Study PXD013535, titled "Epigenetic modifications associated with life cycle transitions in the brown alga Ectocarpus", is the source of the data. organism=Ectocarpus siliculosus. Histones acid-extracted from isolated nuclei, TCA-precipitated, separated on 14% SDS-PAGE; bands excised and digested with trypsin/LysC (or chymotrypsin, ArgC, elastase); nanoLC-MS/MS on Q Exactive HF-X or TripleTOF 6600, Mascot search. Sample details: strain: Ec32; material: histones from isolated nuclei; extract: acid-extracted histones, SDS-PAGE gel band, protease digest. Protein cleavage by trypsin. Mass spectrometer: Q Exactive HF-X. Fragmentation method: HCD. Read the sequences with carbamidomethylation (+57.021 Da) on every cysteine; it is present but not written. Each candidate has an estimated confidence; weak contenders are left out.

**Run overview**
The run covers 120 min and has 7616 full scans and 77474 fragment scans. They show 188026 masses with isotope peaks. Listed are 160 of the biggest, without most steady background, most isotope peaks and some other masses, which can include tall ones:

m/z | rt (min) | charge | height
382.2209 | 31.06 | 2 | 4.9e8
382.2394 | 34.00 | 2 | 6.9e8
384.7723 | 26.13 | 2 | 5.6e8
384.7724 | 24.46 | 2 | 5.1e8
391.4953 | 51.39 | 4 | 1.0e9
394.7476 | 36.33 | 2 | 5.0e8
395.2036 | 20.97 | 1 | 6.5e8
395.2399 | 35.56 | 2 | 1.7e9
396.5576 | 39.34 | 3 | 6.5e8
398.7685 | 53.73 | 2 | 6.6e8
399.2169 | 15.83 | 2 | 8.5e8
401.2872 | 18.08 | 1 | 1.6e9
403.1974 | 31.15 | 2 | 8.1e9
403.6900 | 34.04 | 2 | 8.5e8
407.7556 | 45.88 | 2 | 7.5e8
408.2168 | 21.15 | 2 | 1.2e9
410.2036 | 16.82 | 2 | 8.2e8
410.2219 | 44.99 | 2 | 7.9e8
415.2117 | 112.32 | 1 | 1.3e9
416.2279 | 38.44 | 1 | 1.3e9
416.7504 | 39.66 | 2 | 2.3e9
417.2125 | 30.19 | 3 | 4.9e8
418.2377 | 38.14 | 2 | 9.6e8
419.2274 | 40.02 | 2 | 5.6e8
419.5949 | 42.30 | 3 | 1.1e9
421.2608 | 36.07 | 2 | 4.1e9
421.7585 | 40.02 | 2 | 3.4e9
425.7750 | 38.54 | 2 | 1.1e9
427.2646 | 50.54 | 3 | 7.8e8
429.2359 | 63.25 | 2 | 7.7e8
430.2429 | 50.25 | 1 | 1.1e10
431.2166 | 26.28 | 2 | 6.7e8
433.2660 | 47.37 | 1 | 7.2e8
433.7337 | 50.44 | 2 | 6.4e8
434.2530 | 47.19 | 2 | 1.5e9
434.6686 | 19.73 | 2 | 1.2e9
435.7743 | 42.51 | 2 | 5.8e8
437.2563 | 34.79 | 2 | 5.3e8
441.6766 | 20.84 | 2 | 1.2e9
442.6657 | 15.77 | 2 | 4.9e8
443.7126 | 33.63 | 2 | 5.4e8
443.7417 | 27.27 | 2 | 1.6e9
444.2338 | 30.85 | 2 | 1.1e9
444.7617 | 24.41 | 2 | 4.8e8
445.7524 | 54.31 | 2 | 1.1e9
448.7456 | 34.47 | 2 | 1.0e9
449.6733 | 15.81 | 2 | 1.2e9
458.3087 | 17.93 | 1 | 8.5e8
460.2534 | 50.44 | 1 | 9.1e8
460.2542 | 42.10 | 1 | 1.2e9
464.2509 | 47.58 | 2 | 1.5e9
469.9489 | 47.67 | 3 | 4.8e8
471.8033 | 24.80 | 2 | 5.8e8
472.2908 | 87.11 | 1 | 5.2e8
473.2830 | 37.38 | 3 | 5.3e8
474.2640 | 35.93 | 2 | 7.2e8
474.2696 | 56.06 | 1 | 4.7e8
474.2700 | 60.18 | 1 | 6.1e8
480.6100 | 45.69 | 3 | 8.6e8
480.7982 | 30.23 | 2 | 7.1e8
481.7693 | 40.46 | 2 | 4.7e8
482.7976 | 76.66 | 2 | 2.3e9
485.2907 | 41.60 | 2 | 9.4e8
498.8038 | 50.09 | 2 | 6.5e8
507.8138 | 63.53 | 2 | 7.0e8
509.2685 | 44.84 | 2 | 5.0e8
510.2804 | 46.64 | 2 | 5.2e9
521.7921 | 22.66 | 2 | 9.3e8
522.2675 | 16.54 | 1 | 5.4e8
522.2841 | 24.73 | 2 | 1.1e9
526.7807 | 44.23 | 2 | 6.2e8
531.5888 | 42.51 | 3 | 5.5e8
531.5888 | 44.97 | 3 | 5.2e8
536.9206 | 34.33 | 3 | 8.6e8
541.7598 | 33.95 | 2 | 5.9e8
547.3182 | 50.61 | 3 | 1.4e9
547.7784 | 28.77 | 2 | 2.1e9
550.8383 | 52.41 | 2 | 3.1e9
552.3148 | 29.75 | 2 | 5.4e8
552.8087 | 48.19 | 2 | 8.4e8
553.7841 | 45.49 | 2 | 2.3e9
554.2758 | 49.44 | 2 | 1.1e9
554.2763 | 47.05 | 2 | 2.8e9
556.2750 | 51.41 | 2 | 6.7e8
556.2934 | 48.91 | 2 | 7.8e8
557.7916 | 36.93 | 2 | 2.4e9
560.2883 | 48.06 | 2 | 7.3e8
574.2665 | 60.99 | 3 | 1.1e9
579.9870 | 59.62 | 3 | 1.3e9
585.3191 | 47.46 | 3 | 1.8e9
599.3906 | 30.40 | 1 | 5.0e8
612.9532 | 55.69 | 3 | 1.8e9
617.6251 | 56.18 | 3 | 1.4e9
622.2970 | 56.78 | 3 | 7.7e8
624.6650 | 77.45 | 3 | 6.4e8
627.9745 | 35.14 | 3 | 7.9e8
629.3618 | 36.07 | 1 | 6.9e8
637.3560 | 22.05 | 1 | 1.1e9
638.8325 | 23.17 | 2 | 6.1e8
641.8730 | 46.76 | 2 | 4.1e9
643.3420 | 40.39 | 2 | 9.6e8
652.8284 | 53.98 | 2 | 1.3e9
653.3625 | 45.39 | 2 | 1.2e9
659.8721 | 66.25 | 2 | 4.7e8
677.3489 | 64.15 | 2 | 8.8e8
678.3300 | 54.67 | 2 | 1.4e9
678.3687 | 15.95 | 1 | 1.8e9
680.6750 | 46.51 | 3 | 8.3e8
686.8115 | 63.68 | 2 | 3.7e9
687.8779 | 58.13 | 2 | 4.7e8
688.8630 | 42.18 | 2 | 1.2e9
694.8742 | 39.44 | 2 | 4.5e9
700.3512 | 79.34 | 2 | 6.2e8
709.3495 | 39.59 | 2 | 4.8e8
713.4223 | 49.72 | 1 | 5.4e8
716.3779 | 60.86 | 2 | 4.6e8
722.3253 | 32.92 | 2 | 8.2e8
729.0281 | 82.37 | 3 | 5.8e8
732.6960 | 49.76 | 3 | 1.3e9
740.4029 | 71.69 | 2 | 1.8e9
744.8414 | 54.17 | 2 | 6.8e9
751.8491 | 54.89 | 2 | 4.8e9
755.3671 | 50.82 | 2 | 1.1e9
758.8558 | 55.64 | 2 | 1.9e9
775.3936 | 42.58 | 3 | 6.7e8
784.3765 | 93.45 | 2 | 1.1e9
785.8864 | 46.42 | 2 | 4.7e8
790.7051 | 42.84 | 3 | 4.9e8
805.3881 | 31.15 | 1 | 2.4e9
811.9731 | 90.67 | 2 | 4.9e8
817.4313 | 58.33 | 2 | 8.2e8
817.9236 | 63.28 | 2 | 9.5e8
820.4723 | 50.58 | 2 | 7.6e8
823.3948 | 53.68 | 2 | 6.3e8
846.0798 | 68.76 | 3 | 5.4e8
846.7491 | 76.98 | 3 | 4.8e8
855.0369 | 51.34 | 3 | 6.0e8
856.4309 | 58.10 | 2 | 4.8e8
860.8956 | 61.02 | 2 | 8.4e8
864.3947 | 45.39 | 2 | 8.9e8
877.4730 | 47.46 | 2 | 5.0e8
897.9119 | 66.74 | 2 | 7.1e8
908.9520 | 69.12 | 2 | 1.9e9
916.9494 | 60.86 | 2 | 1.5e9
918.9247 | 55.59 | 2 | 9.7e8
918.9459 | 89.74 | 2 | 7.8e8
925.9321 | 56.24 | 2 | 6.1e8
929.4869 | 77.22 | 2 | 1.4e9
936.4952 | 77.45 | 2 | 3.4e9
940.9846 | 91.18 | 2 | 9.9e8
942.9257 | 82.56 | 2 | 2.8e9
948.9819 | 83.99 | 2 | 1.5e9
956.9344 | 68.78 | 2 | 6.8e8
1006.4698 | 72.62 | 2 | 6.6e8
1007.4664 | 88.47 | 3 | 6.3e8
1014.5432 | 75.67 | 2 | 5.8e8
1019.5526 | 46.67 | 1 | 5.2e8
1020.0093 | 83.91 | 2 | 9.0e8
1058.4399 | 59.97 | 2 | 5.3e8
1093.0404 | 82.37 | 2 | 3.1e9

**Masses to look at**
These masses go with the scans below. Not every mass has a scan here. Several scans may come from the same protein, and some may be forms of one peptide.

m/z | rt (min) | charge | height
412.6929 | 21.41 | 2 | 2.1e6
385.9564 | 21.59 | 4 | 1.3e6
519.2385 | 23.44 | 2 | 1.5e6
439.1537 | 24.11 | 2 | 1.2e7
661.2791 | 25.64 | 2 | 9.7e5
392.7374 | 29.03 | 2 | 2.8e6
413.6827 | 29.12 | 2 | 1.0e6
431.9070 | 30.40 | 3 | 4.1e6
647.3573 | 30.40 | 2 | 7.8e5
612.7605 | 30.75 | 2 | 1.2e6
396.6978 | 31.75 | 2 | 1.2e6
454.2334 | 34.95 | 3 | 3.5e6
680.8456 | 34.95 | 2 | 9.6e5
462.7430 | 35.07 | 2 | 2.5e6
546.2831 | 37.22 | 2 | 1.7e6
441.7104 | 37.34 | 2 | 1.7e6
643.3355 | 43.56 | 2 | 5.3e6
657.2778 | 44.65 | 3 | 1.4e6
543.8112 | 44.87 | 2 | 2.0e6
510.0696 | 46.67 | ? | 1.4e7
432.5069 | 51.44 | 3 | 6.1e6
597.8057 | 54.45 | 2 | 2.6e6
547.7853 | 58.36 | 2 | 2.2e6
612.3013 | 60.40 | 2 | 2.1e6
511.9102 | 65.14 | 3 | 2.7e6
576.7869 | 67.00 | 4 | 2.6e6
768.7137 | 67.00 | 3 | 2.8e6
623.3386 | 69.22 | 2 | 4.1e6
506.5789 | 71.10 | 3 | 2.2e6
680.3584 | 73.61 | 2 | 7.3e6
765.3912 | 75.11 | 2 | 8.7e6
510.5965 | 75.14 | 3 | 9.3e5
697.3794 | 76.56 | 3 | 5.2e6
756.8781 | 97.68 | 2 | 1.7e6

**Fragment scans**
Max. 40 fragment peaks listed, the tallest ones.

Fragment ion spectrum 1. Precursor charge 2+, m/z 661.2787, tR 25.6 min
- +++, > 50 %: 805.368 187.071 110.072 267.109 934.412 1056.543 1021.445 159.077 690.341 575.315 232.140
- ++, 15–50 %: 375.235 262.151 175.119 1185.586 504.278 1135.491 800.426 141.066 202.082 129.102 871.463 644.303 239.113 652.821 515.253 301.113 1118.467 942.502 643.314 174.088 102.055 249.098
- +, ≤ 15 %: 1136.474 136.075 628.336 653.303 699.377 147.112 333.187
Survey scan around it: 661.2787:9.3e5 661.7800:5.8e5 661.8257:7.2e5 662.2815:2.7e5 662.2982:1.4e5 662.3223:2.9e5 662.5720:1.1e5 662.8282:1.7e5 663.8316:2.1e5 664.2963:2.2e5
Assigned peaks: 175.119: y1 +R, 262.151: y2 +S, 375.235: y3 +L, 504.278: y4 +E, 575.315: y5 +A, 690.341: y6 +D, 805.368: y7 +D, 934.412: y8 +E, 1021.445: y9 +S, 1135.491: y10 +N, 187.071: b2 +GE, 301.113: b3 +N, 1118.467: y10-17, 159.077: a2, 174.088: internal-NS-28, 202.082: internal-NS, 102.055: imm. E
Peptide: GENSEDDAELSR (secure)
Protein: Ubiquitin-like domain-containing protein (Esi_0045_0009, D7G1F1)

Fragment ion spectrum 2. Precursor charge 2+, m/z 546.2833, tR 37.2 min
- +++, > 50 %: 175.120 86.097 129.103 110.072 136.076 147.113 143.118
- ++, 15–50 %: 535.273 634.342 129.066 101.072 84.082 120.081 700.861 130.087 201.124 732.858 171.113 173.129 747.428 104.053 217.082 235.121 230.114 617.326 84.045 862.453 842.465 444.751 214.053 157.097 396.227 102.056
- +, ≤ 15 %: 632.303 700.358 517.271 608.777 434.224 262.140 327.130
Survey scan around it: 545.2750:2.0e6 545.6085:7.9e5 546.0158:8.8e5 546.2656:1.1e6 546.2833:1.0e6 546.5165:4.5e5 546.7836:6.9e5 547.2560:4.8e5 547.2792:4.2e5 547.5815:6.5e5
Assigned peaks: 147.113: y1 +K, 262.140: y2 +D, 434.224: y4 +AT, 535.273: y5 +T, 634.342: y6 +V, 747.428: y7 +L, 862.453: y8 +D, 129.066: b2 +GA, 230.114: b3 +T, 129.103: y1-18, 130.087: y1-17, 327.130: b4-18, 101.072: a2, 84.082: imm. K-17, 86.097: imm. L/I
Peptide: GATDLVTATDK (secure)
Protein: Inositol-1-monophosphatase (IMP, D8LTH8)

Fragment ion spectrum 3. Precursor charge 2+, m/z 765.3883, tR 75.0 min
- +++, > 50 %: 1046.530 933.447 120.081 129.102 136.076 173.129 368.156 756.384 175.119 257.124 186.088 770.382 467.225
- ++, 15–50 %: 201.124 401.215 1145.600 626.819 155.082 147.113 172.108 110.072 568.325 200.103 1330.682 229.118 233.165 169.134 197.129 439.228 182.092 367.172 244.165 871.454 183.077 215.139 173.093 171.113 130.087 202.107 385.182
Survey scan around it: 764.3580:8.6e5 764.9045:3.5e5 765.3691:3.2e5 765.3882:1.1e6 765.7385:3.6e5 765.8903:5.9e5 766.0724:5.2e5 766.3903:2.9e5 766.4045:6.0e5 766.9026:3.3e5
Assigned peaks: 175.119: y1 +R, 568.325: y4 +VFF, 770.382: y6 +SD, 933.447: y7 +Y, 467.225: y7(2+), 1046.530: y8 +L, 1145.600: y9 +V, 1330.682: y11 +GQ, 200.103: b2 +QA, 257.124: b3 +G, 385.182: b4 +Q, 182.092: b2-18, 183.077: b2-17, 367.172: b4-18, 368.156: b4-17, 172.108: a2, 756.384: parent-18(2+), 186.088: internal-GQ, 120.081: imm. F, 136.076: imm. Y
Peptide: QAGQVLYSDVFFR (secure)
Protein: Arginine/serine-rich splicing factor 6 (Esi_0327_0029, D7FXG5)

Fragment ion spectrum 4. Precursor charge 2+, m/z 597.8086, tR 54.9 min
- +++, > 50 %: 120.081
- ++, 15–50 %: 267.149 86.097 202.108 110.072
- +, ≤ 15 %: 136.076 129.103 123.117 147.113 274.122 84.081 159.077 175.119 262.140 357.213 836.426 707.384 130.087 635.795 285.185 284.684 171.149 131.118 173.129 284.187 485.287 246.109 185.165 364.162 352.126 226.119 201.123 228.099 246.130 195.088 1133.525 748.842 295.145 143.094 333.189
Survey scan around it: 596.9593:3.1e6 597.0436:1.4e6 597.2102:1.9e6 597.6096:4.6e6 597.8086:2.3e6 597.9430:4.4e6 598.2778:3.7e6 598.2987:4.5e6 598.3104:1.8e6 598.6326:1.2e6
Assigned peaks: 175.119: y1 +R, 333.189: y3 +AS, 707.384: y6 +FNI, 836.426: y7 +E, 159.077: b2 +TG, 246.109: b3 +S, 228.099: b3-18, 173.129: internal-SL-28, 201.123: internal-SL, 86.097: imm. L/I, 120.081: imm. F
Peptide: TGSLEFNIASR (secure)
Protein: Coatomer subunit delta (CPC21, D7G727)

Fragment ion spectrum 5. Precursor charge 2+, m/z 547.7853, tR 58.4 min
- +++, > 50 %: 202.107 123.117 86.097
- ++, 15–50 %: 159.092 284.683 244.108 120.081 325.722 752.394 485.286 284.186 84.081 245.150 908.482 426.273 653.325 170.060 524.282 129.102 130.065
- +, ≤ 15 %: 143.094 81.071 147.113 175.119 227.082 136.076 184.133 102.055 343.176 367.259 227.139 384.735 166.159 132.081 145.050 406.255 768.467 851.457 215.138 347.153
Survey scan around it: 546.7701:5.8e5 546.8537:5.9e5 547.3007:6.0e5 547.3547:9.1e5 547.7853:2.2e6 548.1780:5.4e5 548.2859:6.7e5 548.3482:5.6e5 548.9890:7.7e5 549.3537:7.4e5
Assigned peaks: 175.119: y1 +R, 524.282: y4 +YVS, 653.325: y5 +E, 752.394: y6 +V, 851.457: y7 +V, 908.482: y8 +G, 244.108: b2 +WG, 343.176: b3 +V, 102.055: imm. E, 136.076: imm. Y, 159.092: imm. W
Peptide: WGVVEYVSR (secure)
Protein: Arginine/serine-rich splicing factor 6 (Esi_0327_0029, D7FXG5)

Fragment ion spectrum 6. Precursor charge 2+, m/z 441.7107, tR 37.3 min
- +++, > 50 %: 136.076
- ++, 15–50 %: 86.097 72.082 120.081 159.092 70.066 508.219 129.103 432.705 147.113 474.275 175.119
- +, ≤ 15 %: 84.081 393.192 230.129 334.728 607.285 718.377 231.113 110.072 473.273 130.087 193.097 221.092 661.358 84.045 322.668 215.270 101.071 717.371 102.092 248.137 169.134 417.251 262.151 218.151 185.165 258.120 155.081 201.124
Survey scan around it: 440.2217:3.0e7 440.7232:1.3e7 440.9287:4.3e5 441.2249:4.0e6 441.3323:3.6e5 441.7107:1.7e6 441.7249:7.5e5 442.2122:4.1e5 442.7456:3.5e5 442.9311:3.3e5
Assigned peaks: 175.119: y1 +R, 262.151: y2 +S, 393.192: y3 +M, 508.219: y4 +D, 607.285: y5 +V, 101.071: a1, 248.137: a2, 432.705: parent-18(2+), 72.082: imm. V, 84.045: imm. Q-17, 120.081: imm. F
Peptide: QFVDMSR (secure)
Protein: Coatomer subunit delta (CPC21, D7G727)

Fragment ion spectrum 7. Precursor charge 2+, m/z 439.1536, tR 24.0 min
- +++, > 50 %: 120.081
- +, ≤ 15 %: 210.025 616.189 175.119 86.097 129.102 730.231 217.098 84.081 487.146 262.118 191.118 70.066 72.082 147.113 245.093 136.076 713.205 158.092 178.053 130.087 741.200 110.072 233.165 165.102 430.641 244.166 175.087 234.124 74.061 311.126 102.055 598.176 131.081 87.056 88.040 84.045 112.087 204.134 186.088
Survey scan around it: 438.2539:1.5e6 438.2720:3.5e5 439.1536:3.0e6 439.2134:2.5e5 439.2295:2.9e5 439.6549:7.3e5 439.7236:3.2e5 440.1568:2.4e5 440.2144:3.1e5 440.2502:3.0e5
Assigned peaks: nothing assigned
Peptide: not identified

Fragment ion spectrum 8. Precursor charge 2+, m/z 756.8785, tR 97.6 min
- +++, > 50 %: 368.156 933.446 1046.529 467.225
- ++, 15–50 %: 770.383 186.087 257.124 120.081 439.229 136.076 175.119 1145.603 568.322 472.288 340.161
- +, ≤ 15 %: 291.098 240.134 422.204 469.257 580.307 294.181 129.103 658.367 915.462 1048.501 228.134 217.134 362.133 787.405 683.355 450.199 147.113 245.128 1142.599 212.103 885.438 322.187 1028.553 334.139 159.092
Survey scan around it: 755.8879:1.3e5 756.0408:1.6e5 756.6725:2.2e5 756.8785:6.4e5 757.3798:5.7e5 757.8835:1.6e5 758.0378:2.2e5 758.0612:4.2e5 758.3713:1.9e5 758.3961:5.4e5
Relative to scan 3, the neutral mass is about 17.02 Da lighter. Recurring here: scan 3's y1, y4, y6, y7, y8 and y9. Shifted by that mass: that scan's b4 to 368.156.
Assigned peaks: 175.119: y1 +R, 322.187: y2 +F, 469.257: y3 +F, 568.322: y4 +V, 683.355: y5 +D, 770.383: y6 +S, 933.446: y7 +Y, 1046.529: y8 +L, 1145.603: y9 +V, 368.156: b4, 467.225: b5 +V, 580.307: b6 +L, 450.199: b5-17, 212.103: a3, 340.161: a4, 439.229: a5, 186.087: internal-GQ, 228.134: internal-QV, 257.124: internal-AGQ, 120.081: imm. F, 136.076: imm. Y
Peptide: [-17.0265]-QAGQVLYSDVFFR (secure)
Protein: Arginine/serine-rich splicing factor 6 (Esi_0327_0029, D7FXG5)

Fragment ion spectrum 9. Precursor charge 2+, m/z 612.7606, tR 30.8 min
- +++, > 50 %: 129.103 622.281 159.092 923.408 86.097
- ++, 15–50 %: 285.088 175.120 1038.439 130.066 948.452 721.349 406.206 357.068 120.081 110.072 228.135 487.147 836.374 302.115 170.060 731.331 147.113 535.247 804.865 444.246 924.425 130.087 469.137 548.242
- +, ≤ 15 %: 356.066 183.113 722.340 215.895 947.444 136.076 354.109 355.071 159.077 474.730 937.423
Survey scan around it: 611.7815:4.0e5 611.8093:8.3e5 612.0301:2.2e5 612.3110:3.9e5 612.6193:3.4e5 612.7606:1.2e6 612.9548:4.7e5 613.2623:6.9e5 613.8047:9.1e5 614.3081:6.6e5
Assigned peaks: 175.120: y1 +R, 406.206: y4 +GSS, 535.247: y5 +E, 622.281: y6 +S, 721.349: y7 +V, 836.374: y8 +D, 923.408: y9 +S, 1038.439: y10 +D, 302.115: b2 +WD, 159.092: imm. W
Peptide: WDSDVSEGSSR (secure)
Protein: Protein phosphatase inhibitor 2 (IPP-2) (Esi_0123_0083, D7FIU3)

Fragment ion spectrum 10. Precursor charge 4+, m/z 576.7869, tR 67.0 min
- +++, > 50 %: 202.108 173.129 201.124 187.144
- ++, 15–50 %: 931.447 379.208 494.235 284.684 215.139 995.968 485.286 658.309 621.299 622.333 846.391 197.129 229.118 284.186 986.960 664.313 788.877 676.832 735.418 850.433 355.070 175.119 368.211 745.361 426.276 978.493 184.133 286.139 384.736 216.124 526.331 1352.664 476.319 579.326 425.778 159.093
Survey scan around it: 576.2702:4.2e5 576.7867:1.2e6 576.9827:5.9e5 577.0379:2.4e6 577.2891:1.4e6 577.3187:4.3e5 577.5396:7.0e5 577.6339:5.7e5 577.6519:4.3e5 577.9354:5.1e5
Assigned peaks: 175.119: y1 +R, 379.208: y3 +FG, 494.235: y4 +D, 622.333: y5 +K, 735.418: y6 +L, 368.211: y6(2+), 850.433: y7 +D, 978.493: y8 +Q, 1352.664: y11 +TSW, 676.832: y11(2+), 745.361: y12(2+) +H, 788.877: y13(2+) +S, 846.391: y14(2+) +D, 931.447: y16(2+) +GL, 621.299: y16(3+), 995.968: y17(2+) +E, 664.313: y17(3+), 215.139: b2 +IT, 986.960: y17-18(2+), 197.129: b2-18, 187.144: a2, 173.129: internal-TV-28, 201.124: internal-TV, 229.118: internal-VE, 286.139: internal-VEG, 159.093: imm. W
Peptide: ITVEGLDSHTSWQDLKDFGR (secure)
Protein: Arginine/serine-rich splicing factor 6 (Esi_0327_0029, D7FXG5)

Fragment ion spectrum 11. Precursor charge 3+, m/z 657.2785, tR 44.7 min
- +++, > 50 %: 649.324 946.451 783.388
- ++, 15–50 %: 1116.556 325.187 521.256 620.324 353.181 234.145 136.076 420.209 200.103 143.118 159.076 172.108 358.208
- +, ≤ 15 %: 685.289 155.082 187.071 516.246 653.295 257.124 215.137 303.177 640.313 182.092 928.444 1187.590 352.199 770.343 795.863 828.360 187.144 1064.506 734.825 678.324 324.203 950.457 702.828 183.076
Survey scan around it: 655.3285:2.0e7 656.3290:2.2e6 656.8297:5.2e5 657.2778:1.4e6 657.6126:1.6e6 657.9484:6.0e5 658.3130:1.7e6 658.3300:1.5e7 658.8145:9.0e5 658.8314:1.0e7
Assigned peaks: 303.177: y3 +GAR, 685.289: y12(2+), 734.825: y13(2+) +V, 770.343: y14(2+) +A, 187.071: b2 +DA, 653.295: y12-64(2+), 702.828: y13-64(2+), 159.076: a2
Peptide: DAEDAVAEM[+15.9949]DGREFDGAR (probable)
Protein: Arginine/serine-rich splicing factor 6 (Esi_0327_0029, D7FXG5)

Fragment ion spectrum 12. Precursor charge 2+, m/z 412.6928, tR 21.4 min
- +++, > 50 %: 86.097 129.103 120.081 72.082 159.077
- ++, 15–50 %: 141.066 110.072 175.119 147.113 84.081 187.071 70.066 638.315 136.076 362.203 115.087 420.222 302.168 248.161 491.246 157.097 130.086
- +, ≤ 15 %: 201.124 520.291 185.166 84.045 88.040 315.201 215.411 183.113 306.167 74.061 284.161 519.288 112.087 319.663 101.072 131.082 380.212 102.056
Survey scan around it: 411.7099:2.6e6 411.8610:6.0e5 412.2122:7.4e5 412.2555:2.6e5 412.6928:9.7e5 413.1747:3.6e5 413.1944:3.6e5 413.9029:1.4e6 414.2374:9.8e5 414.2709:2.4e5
Assigned peaks: 147.113: y1 +K, 248.161: y2 +T, 362.203: y3 +N, 491.246: y4 +E, 638.315: y5 +F, 319.663: y5(2+), 187.071: b2 +AD, 129.103: y1-18, 130.086: y1-17, 159.077: a2, 74.061: imm. T, 84.045: imm. E-18, 84.081: imm. K-17, 88.040: imm. D, 102.056: imm. E, 120.081: imm. F
Peptide: ADFENTK (secure)
Protein: Ubiquitin-like domain-containing protein (Esi_0045_0009, D7G1F1)

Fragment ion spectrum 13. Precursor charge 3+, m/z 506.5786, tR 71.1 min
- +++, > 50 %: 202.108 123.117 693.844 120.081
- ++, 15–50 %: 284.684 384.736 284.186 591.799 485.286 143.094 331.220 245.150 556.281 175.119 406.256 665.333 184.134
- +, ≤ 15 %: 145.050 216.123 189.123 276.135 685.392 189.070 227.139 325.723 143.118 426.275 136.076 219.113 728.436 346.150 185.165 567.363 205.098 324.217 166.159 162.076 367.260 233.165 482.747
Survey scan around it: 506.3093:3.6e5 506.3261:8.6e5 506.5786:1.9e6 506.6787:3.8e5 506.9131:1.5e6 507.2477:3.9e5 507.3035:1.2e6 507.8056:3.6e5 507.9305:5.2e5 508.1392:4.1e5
Assigned peaks: 175.119: y1 +R, 331.220: y2 +R, 482.747: y7(2+), 556.281: y8(2+) +F, 591.799: y9(2+) +A, 665.333: y10(2+) +F, 693.844: y11(2+) +G, 189.070: b2 +MG, 276.135: internal-GFA, 120.081: imm. F
Peptide: MGFAFIEFEDRR (secure)
Protein: Arginine/serine-rich splicing factor 6 (Esi_0327_0029, D7FXG5)

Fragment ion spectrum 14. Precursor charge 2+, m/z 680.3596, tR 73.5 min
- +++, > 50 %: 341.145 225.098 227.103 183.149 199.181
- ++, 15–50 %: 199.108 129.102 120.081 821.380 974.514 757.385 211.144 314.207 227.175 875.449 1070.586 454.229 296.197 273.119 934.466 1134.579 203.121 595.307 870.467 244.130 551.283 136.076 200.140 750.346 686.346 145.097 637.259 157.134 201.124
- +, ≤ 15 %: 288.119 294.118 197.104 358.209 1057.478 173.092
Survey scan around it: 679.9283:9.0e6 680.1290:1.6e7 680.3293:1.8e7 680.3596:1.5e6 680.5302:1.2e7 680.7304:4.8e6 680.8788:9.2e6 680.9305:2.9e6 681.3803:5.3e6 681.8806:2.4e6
Assigned peaks: 875.449: y7, 974.514: y8 +V, 273.119: b3 +ASN, 1070.586: y9-17
Peptide: ASNIVEDLETLR (probable)
Protein: Coatomer subunit delta (CPC21, D7G727)
Looks chimeric with: LISLIAIEEGM[+15.9949]R/2 at m/z 680.88, with 227.175: b2, 314.207: b3, 637.259: y5, 750.346: y6, 821.380: y7, 934.466: y8, 1134.579: y10

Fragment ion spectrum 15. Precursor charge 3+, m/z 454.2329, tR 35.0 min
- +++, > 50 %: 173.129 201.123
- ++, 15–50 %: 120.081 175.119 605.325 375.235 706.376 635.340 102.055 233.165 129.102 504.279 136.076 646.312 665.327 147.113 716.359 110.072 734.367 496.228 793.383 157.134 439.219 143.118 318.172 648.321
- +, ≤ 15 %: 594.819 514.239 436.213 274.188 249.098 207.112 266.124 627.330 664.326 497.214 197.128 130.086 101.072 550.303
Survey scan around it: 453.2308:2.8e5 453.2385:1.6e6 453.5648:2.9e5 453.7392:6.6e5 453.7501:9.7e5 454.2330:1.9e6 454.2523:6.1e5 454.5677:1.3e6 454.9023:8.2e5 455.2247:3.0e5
Assigned peaks: 175.119: y1 +R, 274.188: y2 +V, 375.235: y3 +T, 504.279: y4 +E, 605.325: y5 +T, 734.367: y6 +E, 266.124: b2 +QH, 514.239: b4 +TF, 627.330: b5 +I, 716.359: y6-18, 249.098: b2-17, 496.228: b4-18, 497.214: b4-17, 101.072: a1, 102.055: imm. E, 110.072: imm. H, 120.081: imm. F
Peptide: QHTFIETETVR (secure)
Protein: Coatomer subunit delta (CPC21, D7G727)

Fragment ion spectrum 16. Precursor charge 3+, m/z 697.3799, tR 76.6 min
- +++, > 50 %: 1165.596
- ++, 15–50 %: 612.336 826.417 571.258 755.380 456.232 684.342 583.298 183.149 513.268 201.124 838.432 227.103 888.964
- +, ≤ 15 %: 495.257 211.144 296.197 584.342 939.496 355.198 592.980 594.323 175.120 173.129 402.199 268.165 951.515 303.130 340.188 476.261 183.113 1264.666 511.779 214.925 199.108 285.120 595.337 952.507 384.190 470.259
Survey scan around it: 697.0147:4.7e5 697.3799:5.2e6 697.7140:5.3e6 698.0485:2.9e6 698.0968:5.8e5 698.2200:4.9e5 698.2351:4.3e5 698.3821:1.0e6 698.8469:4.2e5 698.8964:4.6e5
Assigned peaks: 175.120: y1 +R, 456.232: y4 +GSH, 571.258: y5 +D, 684.342: y6 +I, 755.380: y7 +A, 826.417: y8 +A, 939.496: y9 +I, 470.259: y9(2+), 1165.596: y11 +PE, 583.298: y11(2+), 1264.666: y12 +V, 888.964: y18(2+), 592.980: y18(3+), 201.124: b2 +IS, 183.113: b2-18, 296.197: b3-18, 173.129: a2, 183.149: internal-IP-28, 199.108: internal-PE-28, 211.144: internal-IP, 227.103: internal-PE, 268.165: internal-PLG, 303.130: internal-GSSA, 340.188: internal-PEI, 355.198: internal-PLGS, 513.268: internal-PLGSSA
Peptide: ISIPLGSSAVPEIAAIDGSHR (secure)
Protein: Coatomer subunit delta (CPC21, D7G727)

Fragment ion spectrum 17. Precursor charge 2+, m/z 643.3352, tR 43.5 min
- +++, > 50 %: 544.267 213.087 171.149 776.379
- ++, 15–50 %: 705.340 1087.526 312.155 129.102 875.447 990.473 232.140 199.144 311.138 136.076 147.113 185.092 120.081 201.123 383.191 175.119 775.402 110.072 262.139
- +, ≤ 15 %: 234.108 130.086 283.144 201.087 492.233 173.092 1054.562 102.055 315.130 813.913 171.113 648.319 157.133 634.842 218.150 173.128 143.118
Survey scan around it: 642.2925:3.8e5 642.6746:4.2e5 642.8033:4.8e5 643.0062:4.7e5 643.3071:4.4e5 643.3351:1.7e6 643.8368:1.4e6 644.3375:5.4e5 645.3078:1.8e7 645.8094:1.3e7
Assigned peaks: 147.113: y1 +K, 262.139: y2 +D, 492.233: y4 +TE, 648.319: y6 +GV, 705.340: y7 +G, 776.379: y8 +A, 875.447: y9 +V, 990.473: y10 +D, 1087.526: y11 +P, 544.267: y11(2+), 199.144: b2 +VV, 129.102: y1-18, 130.086: y1-17, 171.149: a2, 143.118: internal-VA-28, 171.113: internal-VA, 173.128: internal-VT-28, 185.092: internal-PD-28, 201.123: internal-VT, 213.087: internal-PD, 312.155: internal-VPD, 383.191: internal-PDVA, 102.055: imm. E
Peptide: VVPDVAGGVTEDK (secure)
Protein: Coatomer subunit delta (CPC21, D7G727)

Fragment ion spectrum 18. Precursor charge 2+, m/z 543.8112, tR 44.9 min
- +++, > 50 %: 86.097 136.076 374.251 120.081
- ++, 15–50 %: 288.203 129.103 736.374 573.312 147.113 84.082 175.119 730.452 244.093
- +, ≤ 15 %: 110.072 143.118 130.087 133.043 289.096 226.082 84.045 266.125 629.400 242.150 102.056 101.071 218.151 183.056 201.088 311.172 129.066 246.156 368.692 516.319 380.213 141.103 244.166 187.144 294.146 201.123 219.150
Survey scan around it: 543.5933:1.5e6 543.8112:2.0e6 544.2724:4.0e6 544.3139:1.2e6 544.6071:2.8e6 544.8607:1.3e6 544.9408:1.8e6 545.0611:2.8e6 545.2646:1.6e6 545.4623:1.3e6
Assigned peaks: 147.113: y1 +K, 516.319: y4 +QQI, 629.400: y5 +L, 730.452: y6 +T, 244.093: b2 +EN, 129.103: y1-18, 130.087: y1-17, 226.082: b2-18, 102.056: a1, 84.045: imm. E-18, 84.082: imm. K-17, 86.097: imm. L/I, 101.071: imm. Q
Peptide: ENITLQQIK (secure)
Protein: Coatomer subunit delta (CPC21, D7G727)

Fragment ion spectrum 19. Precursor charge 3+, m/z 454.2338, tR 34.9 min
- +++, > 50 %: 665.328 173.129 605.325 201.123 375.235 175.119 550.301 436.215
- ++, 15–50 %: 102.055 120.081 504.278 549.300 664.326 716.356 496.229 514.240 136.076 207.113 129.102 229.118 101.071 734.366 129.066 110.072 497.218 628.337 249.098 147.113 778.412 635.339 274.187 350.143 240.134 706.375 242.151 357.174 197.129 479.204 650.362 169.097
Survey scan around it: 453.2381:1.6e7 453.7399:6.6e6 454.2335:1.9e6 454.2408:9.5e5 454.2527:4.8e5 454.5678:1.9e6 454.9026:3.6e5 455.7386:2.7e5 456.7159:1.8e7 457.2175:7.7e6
Same precursor as scan 15 and at about the same time. The peaks in common include that scan's b4, y1, y2, y3, y4, y5 and y6.
Assigned peaks: 175.119: y1 +R, 274.187: y2 +V, 375.235: y3 +T, 504.278: y4 +E, 605.325: y5 +T, 734.366: y6 +E, 514.240: b4, 716.356: y6-18, 249.098: b2-17, 350.143: b3-17, 496.229: b4-18, 497.218: b4-17, 101.071: a1, 102.055: imm. E, 110.072: imm. H, 120.081: imm. F
Peptide: QHTFIETETVR (secure)
Protein: Coatomer subunit delta (CPC21, D7G727)

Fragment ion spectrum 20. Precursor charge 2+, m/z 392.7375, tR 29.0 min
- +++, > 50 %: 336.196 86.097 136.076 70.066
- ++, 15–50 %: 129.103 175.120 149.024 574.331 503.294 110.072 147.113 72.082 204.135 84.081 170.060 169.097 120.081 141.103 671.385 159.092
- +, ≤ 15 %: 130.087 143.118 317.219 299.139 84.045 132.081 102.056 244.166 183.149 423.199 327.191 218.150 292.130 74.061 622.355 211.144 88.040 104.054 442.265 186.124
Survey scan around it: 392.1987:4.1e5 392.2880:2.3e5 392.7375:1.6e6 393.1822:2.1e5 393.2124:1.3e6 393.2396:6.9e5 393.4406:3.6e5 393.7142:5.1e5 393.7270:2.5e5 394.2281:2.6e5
Assigned peaks: 175.120: y1 +R, 503.294: y4 +SLQ, 574.331: y5 +A, 671.385: y6 +P, 336.196: y6(2+), 211.144: b2 +IP, 327.191: y6-18(2+), 183.149: a2, 141.103: internal-PA-28, 169.097: internal-PA, 70.066: imm. P, 84.045: imm. Q-17, 86.097: imm. L/I
Peptide: IPASLQR (uncertain)
Protein: Ubiquitin-like domain-containing protein (Esi_0045_0009, D7G1F1), if the peptide is right

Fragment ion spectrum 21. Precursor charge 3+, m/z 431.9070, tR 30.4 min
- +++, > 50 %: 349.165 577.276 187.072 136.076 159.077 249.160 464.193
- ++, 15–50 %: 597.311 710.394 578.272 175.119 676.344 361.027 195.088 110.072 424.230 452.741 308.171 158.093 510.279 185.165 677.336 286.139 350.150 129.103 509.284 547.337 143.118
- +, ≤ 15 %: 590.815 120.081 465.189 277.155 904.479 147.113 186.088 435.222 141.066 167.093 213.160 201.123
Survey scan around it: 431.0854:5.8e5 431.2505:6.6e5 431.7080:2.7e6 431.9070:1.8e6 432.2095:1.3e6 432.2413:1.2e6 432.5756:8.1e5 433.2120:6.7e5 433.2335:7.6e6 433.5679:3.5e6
Assigned peaks: 175.119: y1 +R, 510.279: y4 +PHT, 597.311: y5 +S, 710.394: y6 +L, 424.230: y7(2+) +H, 904.479: y8 +G, 452.741: y8(2+), 509.284: y9(2+) +I, 590.815: y10(2+) +Y, 277.155: b2 +IY, 158.093: y1-17, 249.160: a2, 308.171: internal-IGH, 110.072: imm. H, 136.076: imm. Y
Peptide: IYIGHLSPHTR (secure)
Protein: Arginine/serine-rich splicing factor 6 (Esi_0327_0029, D7FXG5)

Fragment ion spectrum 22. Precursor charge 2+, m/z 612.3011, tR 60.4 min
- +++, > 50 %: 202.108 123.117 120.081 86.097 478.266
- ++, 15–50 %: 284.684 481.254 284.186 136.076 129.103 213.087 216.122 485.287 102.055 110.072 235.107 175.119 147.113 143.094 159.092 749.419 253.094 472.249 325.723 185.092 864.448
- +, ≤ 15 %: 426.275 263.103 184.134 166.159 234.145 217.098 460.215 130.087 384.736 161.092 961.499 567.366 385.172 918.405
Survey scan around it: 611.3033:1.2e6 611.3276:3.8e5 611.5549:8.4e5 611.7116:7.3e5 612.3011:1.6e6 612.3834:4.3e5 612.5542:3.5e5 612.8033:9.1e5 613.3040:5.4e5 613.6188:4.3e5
Assigned peaks: 147.113: y1 +K, 234.145: y2 +S, 478.266: y4 +PF, 749.419: y7 +TAV, 864.448: y8 +D, 961.499: y9 +P, 481.254: y9(2+), 263.103: b2 +FD, 129.103: y1-18, 130.087: y1-17, 472.249: y9-18(2+), 235.107: a2, 385.172: internal-PDTA, 120.081: imm. F
Peptide: FDPDTAVPFSK (secure)
Protein: Ubiquitin-like domain-containing protein (Esi_0045_0009, D7G1F1)

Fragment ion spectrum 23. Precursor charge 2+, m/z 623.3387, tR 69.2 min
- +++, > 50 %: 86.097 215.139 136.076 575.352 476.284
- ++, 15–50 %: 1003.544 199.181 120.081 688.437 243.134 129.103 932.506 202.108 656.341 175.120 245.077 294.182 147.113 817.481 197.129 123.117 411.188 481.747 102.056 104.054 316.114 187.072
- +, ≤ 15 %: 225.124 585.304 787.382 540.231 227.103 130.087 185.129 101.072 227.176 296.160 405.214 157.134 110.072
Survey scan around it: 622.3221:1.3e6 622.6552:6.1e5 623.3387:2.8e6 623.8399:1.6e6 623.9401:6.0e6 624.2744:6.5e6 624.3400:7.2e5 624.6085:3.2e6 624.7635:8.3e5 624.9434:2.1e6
Assigned peaks: 175.120: y1 +R, 476.284: y4 +STI, 575.352: y5 +V, 688.437: y6 +L, 817.481: y7 +E, 932.506: y8 +D, 1003.544: y9 +A, 243.134: b2 +EL, 225.124: b2-18, 296.160: b3-18, 411.188: b4-18, 540.231: b5-18, 102.056: a1, 215.139: a2, 157.134: internal-LA-28, 185.129: internal-LA, 187.072: internal-AD, 245.077: internal-DE, 316.114: internal-ADE, 86.097: imm. L/I
Peptide: ELADELVSTIR (secure)
Protein: Inositol-1-monophosphatase (IMP, D8LTH8)

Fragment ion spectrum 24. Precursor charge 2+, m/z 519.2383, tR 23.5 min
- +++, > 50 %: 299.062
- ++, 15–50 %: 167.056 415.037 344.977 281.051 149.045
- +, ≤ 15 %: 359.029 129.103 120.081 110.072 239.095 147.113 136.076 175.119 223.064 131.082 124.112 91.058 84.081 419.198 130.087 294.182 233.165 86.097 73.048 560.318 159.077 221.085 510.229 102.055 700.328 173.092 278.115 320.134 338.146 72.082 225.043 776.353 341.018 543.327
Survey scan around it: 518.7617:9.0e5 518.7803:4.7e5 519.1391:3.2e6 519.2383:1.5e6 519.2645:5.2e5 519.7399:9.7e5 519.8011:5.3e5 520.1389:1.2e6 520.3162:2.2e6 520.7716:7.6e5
Assigned peaks: 147.113: y1 +K, 294.182: y2 +F, 700.328: y5 +YNE, 419.198: y6(2+) +H, 338.146: b3 +EAH, 129.103: y1-18, 130.087: y1-17, 320.134: b3-18, 102.055: a1, 173.092: a2, 510.229: parent-18(2+), 84.081: imm. K-17, 110.072: imm. H, 120.081: imm. F, 136.076: imm. Y
Peptide: EAHYNEFK (secure)
Protein: Protein phosphatase inhibitor 2 (IPP-2) (Esi_0123_0083, D7FIU3)

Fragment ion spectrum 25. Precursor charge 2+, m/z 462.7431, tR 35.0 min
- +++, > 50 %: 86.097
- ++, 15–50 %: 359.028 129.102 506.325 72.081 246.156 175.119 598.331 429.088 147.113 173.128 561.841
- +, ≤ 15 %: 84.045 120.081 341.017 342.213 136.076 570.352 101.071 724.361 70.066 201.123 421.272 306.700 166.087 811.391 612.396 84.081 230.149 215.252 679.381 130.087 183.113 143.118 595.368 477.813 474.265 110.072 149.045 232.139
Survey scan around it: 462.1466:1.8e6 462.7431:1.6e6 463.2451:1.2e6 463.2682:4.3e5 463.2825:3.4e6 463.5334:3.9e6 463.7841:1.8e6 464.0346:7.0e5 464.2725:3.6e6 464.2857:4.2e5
Assigned peaks: 175.119: y1 +R, 246.156: y2 +A, 474.265: y4 +ID, 724.361: y6 +SY, 811.391: y7 +S, 201.123: b2 +IS, 183.113: b2-18, 173.128: a2, 86.097: imm. L/I, 136.076: imm. Y
Peptide: ISSYIDAR (secure)
Protein: Ubiquitin-like domain-containing protein (Esi_0045_0009, D7G1F1)

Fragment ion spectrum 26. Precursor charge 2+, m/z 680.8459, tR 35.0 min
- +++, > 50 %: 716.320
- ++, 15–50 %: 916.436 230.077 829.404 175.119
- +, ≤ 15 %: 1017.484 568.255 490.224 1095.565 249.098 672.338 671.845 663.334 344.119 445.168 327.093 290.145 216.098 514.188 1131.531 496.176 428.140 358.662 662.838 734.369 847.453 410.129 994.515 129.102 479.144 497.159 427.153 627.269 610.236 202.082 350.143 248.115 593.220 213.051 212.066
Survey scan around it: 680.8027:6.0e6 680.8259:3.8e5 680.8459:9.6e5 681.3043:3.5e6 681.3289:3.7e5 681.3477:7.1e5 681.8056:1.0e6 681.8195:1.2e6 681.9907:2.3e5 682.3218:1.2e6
Assigned peaks: 175.119: y1 +R, 734.369: y6, 847.453: y7 +I, 994.515: y8 +F, 1095.565: y9 +T, 248.115: b2-18, 249.098: b2-17, 350.143: b3-17, 671.845: parent-18(2+), 672.338: parent-17(2+)
Peptide: QHTFIETETVR (secure)
Protein: Coatomer subunit delta (CPC21, D7G727)
Looks chimeric with: DNNTSLPEAEDR/2 at m/z 680.80, with 230.077: b2, 290.145: y2, 344.119: b3, 445.168: b4, 490.224: y4, 716.320: y6, 829.404: y7, 916.436: y8, 1017.484: y9, 1131.531: y10

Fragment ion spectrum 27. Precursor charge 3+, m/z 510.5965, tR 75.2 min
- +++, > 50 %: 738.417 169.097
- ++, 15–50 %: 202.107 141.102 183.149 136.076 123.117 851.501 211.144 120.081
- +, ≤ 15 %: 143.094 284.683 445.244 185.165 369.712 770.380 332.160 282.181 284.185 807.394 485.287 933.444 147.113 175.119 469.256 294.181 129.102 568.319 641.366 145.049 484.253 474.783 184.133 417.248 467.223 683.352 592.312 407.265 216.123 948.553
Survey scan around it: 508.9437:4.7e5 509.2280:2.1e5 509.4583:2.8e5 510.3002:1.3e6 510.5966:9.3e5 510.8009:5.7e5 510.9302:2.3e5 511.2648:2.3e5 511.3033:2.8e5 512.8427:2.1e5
The same neutral mass as scan 3, at another charge and at about the same time. Recurring here: scan 3's y1, y4, y6, y7 and y7(2+).
Assigned peaks: 175.119: y1 +R, 469.256: y3 +FF, 568.319: y4 +V, 683.352: y5 +D, 770.380: y6 +S, 933.444: y7 +Y, 467.223: y7(2+), 484.253: b5, 120.081: imm. F, 136.076: imm. Y
Peptide: QAGQVLYSDVFFR (secure)
Protein: Arginine/serine-rich splicing factor 6 (Esi_0327_0029, D7FXG5)
Looks chimeric with: APLPSFLFK/2 at m/z 510.30, with 147.113: y1, 169.097: b2, 282.181: b3, 294.181: y2, 407.265: y3, 641.366: y5, 738.417: y6, 851.501: y7, 948.553: y8

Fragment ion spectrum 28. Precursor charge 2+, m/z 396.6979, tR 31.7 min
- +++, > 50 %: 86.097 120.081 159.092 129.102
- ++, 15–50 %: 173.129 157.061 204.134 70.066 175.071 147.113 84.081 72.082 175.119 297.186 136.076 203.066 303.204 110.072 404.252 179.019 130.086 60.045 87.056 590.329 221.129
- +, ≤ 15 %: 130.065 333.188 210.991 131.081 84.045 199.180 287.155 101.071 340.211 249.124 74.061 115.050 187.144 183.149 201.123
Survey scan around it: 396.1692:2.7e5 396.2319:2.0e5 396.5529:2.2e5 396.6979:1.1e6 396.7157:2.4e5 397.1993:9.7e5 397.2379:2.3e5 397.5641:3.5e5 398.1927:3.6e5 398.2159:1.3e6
Assigned peaks: 147.113: y1 +K, 204.134: y2 +G, 303.204: y3 +V, 404.252: y4 +T, 590.329: y5 +W, 203.066: b2 +SD, 129.102: y1-18, 130.086: y1-17, 287.155: y5-17(2+), 60.045: a1, 175.071: a2, 72.082: imm. V, 74.061: imm. T, 84.081: imm. K-17, 159.092: imm. W
Peptide: SDWTVGK (secure)
Protein: Ubiquitin-like domain-containing protein (Esi_0045_0009, D7G1F1)

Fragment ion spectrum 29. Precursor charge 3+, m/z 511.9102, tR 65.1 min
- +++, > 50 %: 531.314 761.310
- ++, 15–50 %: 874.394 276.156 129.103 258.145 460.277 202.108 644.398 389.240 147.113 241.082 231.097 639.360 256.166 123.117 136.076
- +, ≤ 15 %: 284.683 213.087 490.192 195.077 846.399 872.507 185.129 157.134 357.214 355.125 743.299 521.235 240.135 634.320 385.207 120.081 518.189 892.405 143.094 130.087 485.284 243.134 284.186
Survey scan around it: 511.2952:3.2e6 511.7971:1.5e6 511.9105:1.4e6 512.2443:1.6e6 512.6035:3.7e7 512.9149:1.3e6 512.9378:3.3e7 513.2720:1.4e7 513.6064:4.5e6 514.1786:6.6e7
Assigned peaks: 120.081: imm. F
Peptide: M[+15.9949]GFAFIEFEDRR (uncertain)
Protein: Arginine/serine-rich splicing factor 6 (Esi_0327_0029, D7FXG5), if the peptide is right
Looks chimeric with: EEGGYKDIIAAIEK/3 at m/z 512.60, with 147.113: y1, 276.156: y2, 389.240: y3, 460.277: y4, 531.314: y5, 644.398: y6, 872.507: y8, 892.405: b8

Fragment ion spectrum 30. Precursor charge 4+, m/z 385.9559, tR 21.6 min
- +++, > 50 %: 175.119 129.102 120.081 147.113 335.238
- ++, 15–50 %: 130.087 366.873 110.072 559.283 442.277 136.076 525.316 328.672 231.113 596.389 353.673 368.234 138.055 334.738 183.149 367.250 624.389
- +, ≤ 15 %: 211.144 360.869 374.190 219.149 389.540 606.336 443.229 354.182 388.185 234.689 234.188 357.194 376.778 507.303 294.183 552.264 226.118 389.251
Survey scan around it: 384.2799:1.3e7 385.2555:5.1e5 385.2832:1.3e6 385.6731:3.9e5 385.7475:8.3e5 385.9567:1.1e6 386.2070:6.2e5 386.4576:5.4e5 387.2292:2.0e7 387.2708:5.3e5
Assigned peaks: nothing assigned
Peptide: no confident match

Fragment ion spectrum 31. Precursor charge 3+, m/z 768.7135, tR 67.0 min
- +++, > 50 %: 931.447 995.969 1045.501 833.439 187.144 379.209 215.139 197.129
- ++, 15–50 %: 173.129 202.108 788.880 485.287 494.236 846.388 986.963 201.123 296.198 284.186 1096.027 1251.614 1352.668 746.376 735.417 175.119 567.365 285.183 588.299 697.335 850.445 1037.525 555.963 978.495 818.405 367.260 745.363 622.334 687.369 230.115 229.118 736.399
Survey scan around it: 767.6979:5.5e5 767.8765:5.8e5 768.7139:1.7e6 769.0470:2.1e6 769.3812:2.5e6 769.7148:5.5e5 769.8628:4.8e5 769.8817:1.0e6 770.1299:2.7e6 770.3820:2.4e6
The same neutral mass as scan 10, in a different charge state and at about the same time. Recurring here: that scan's y7, y8, y11, y12(2+), y13(2+), y14(2+), y16(2+) and y17(2+).
Assigned peaks: 175.119: y1 +R, 379.209: y3 +FG, 494.236: y4 +D, 622.334: y5 +K, 735.417: y6 +L, 850.445: y7 +D, 978.495: y8 +Q, 1251.614: y10 +SW, 1352.668: y11 +T, 745.363: y12(2+) +H, 788.880: y13(2+) +S, 846.388: y14(2+) +D, 931.447: y16(2+) +GL, 995.969: y17(2+) +E, 1045.501: y18(2+) +V, 697.335: y18(3+), 1096.027: y19(2+) +T, 215.139: b2 +IT, 986.963: y17-18(2+), 197.129: b2-18, 296.198: b3-18, 187.144: a2, 173.129: internal-TV-28, 201.123: internal-TV, 229.118: internal-VE
Peptide: ITVEGLDSHTSWQDLKDFGR (secure)
Protein: Arginine/serine-rich splicing factor 6 (Esi_0327_0029, D7FXG5)

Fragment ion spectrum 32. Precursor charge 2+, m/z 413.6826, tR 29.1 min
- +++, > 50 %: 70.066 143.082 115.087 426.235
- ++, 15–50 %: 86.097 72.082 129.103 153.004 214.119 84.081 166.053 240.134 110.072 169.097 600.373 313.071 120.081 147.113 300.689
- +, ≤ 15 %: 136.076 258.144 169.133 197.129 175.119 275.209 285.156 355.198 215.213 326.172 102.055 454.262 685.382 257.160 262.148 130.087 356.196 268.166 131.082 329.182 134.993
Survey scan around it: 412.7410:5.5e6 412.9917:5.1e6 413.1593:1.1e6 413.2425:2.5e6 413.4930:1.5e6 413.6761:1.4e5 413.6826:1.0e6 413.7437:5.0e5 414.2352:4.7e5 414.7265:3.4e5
Assigned peaks: nothing assigned
Peptide: not identified

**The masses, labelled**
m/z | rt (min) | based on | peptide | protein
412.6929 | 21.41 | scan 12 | ADFENTK | Ubiquitin-like domain-containing protein (D7G1F1)
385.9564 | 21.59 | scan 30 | unassigned | -
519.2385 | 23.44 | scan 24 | EAHYNEFK | Protein phosphatase inhibitor 2 (IPP-2) (D7FIU3)
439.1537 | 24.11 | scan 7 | unassigned | -
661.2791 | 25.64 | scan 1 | GENSEDDAELSR | Ubiquitin-like domain-containing protein (D7G1F1)
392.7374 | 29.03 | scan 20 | IPASLQR (uncertain) | Ubiquitin-like domain-containing protein (D7G1F1), if the peptide is right
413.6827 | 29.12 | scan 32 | unassigned | -
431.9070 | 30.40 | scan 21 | IYIGHLSPHTR | Arginine/serine-rich splicing factor 6 (D7FXG5)
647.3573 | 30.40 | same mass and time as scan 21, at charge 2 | IYIGHLSPHTR | Arginine/serine-rich splicing factor 6 (D7FXG5)
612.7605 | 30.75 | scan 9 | WDSDVSEGSSR | Protein phosphatase inhibitor 2 (IPP-2) (D7FIU3)
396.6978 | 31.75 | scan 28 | SDWTVGK | Ubiquitin-like domain-containing protein (D7G1F1)
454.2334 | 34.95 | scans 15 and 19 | QHTFIETETVR | CPC21
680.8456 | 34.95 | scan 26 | QHTFIETETVR | CPC21
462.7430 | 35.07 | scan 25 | ISSYIDAR | Ubiquitin-like domain-containing protein (D7G1F1)
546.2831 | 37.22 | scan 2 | GATDLVTATDK | IMP
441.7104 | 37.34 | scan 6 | QFVDMSR | CPC21
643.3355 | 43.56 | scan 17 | VVPDVAGGVTEDK | CPC21
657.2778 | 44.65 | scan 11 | DAEDAVAEM[+15.9949]DGREFDGAR | Arginine/serine-rich splicing factor 6 (D7FXG5)
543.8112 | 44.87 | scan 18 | ENITLQQIK | CPC21
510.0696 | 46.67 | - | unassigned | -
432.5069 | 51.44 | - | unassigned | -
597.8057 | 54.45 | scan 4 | TGSLEFNIASR | CPC21
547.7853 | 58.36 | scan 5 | WGVVEYVSR | Arginine/serine-rich splicing factor 6 (D7FXG5)
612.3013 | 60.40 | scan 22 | FDPDTAVPFSK | Ubiquitin-like domain-containing protein (D7G1F1)
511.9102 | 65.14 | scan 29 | M[+15.9949]GFAFIEFEDRR (uncertain) | Arginine/serine-rich splicing factor 6 (D7FXG5), if the peptide is right
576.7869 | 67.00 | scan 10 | ITVEGLDSHTSWQDLKDFGR | Arginine/serine-rich splicing factor 6 (D7FXG5)
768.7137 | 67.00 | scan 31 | ITVEGLDSHTSWQDLKDFGR | Arginine/serine-rich splicing factor 6 (D7FXG5)
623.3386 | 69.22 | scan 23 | ELADELVSTIR | IMP
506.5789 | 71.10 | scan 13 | MGFAFIEFEDRR | Arginine/serine-rich splicing factor 6 (D7FXG5)
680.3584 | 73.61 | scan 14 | ASNIVEDLETLR | CPC21
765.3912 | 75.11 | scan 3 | QAGQVLYSDVFFR | Arginine/serine-rich splicing factor 6 (D7FXG5)
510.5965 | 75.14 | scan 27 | QAGQVLYSDVFFR | Arginine/serine-rich splicing factor 6 (D7FXG5)
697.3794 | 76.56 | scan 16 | ISIPLGSSAVPEIAAIDGSHR | CPC21
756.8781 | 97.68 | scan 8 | [-17.0265]-QAGQVLYSDVFFR | Arginine/serine-rich splicing factor 6 (D7FXG5)

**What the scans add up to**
- Scans 1, 12, 22, 25 and 28: 5 peptides of Ubiquitin-like domain-containing protein (Esi_0045_0009, D7G1F1). These scans cover residues 159-166, 173-179, 238-248, 275-286 and 292-298 of its 448 residues. Scan 20 may belong here too.
- Scans 2 and 23: 2 peptides of Inositol-1-monophosphatase (IMP, D8LTH8). These scans cover residues 93-103 and 316-326 of its 326 residues.
- Scans 3, 5, 8, 10, 11, 13, 21, 27 and 31: 6 peptides of Arginine/serine-rich splicing factor 6 (Esi_0327_0029, D7FXG5). These scans cover residues 5-15, 36-65, 90-122 and 127-135 of its 235 residues. Scan 29 may belong here too.
- Scans 4, 6, 14, 15, 16, 17, 18, 19 and 26: 7 peptides of Coatomer subunit delta (CPC21, D7G727). These scans cover residues 34-40, 60-70, 88-99, 104-116, 139-147, 456-476 and 497-507 of its 558 residues.
- Scans 9 and 24: 2 peptides of Protein phosphatase inhibitor 2 (IPP-2) (Esi_0123_0083, D7FIU3). These scans cover residues 137-147 and 161-168 of its 269 residues.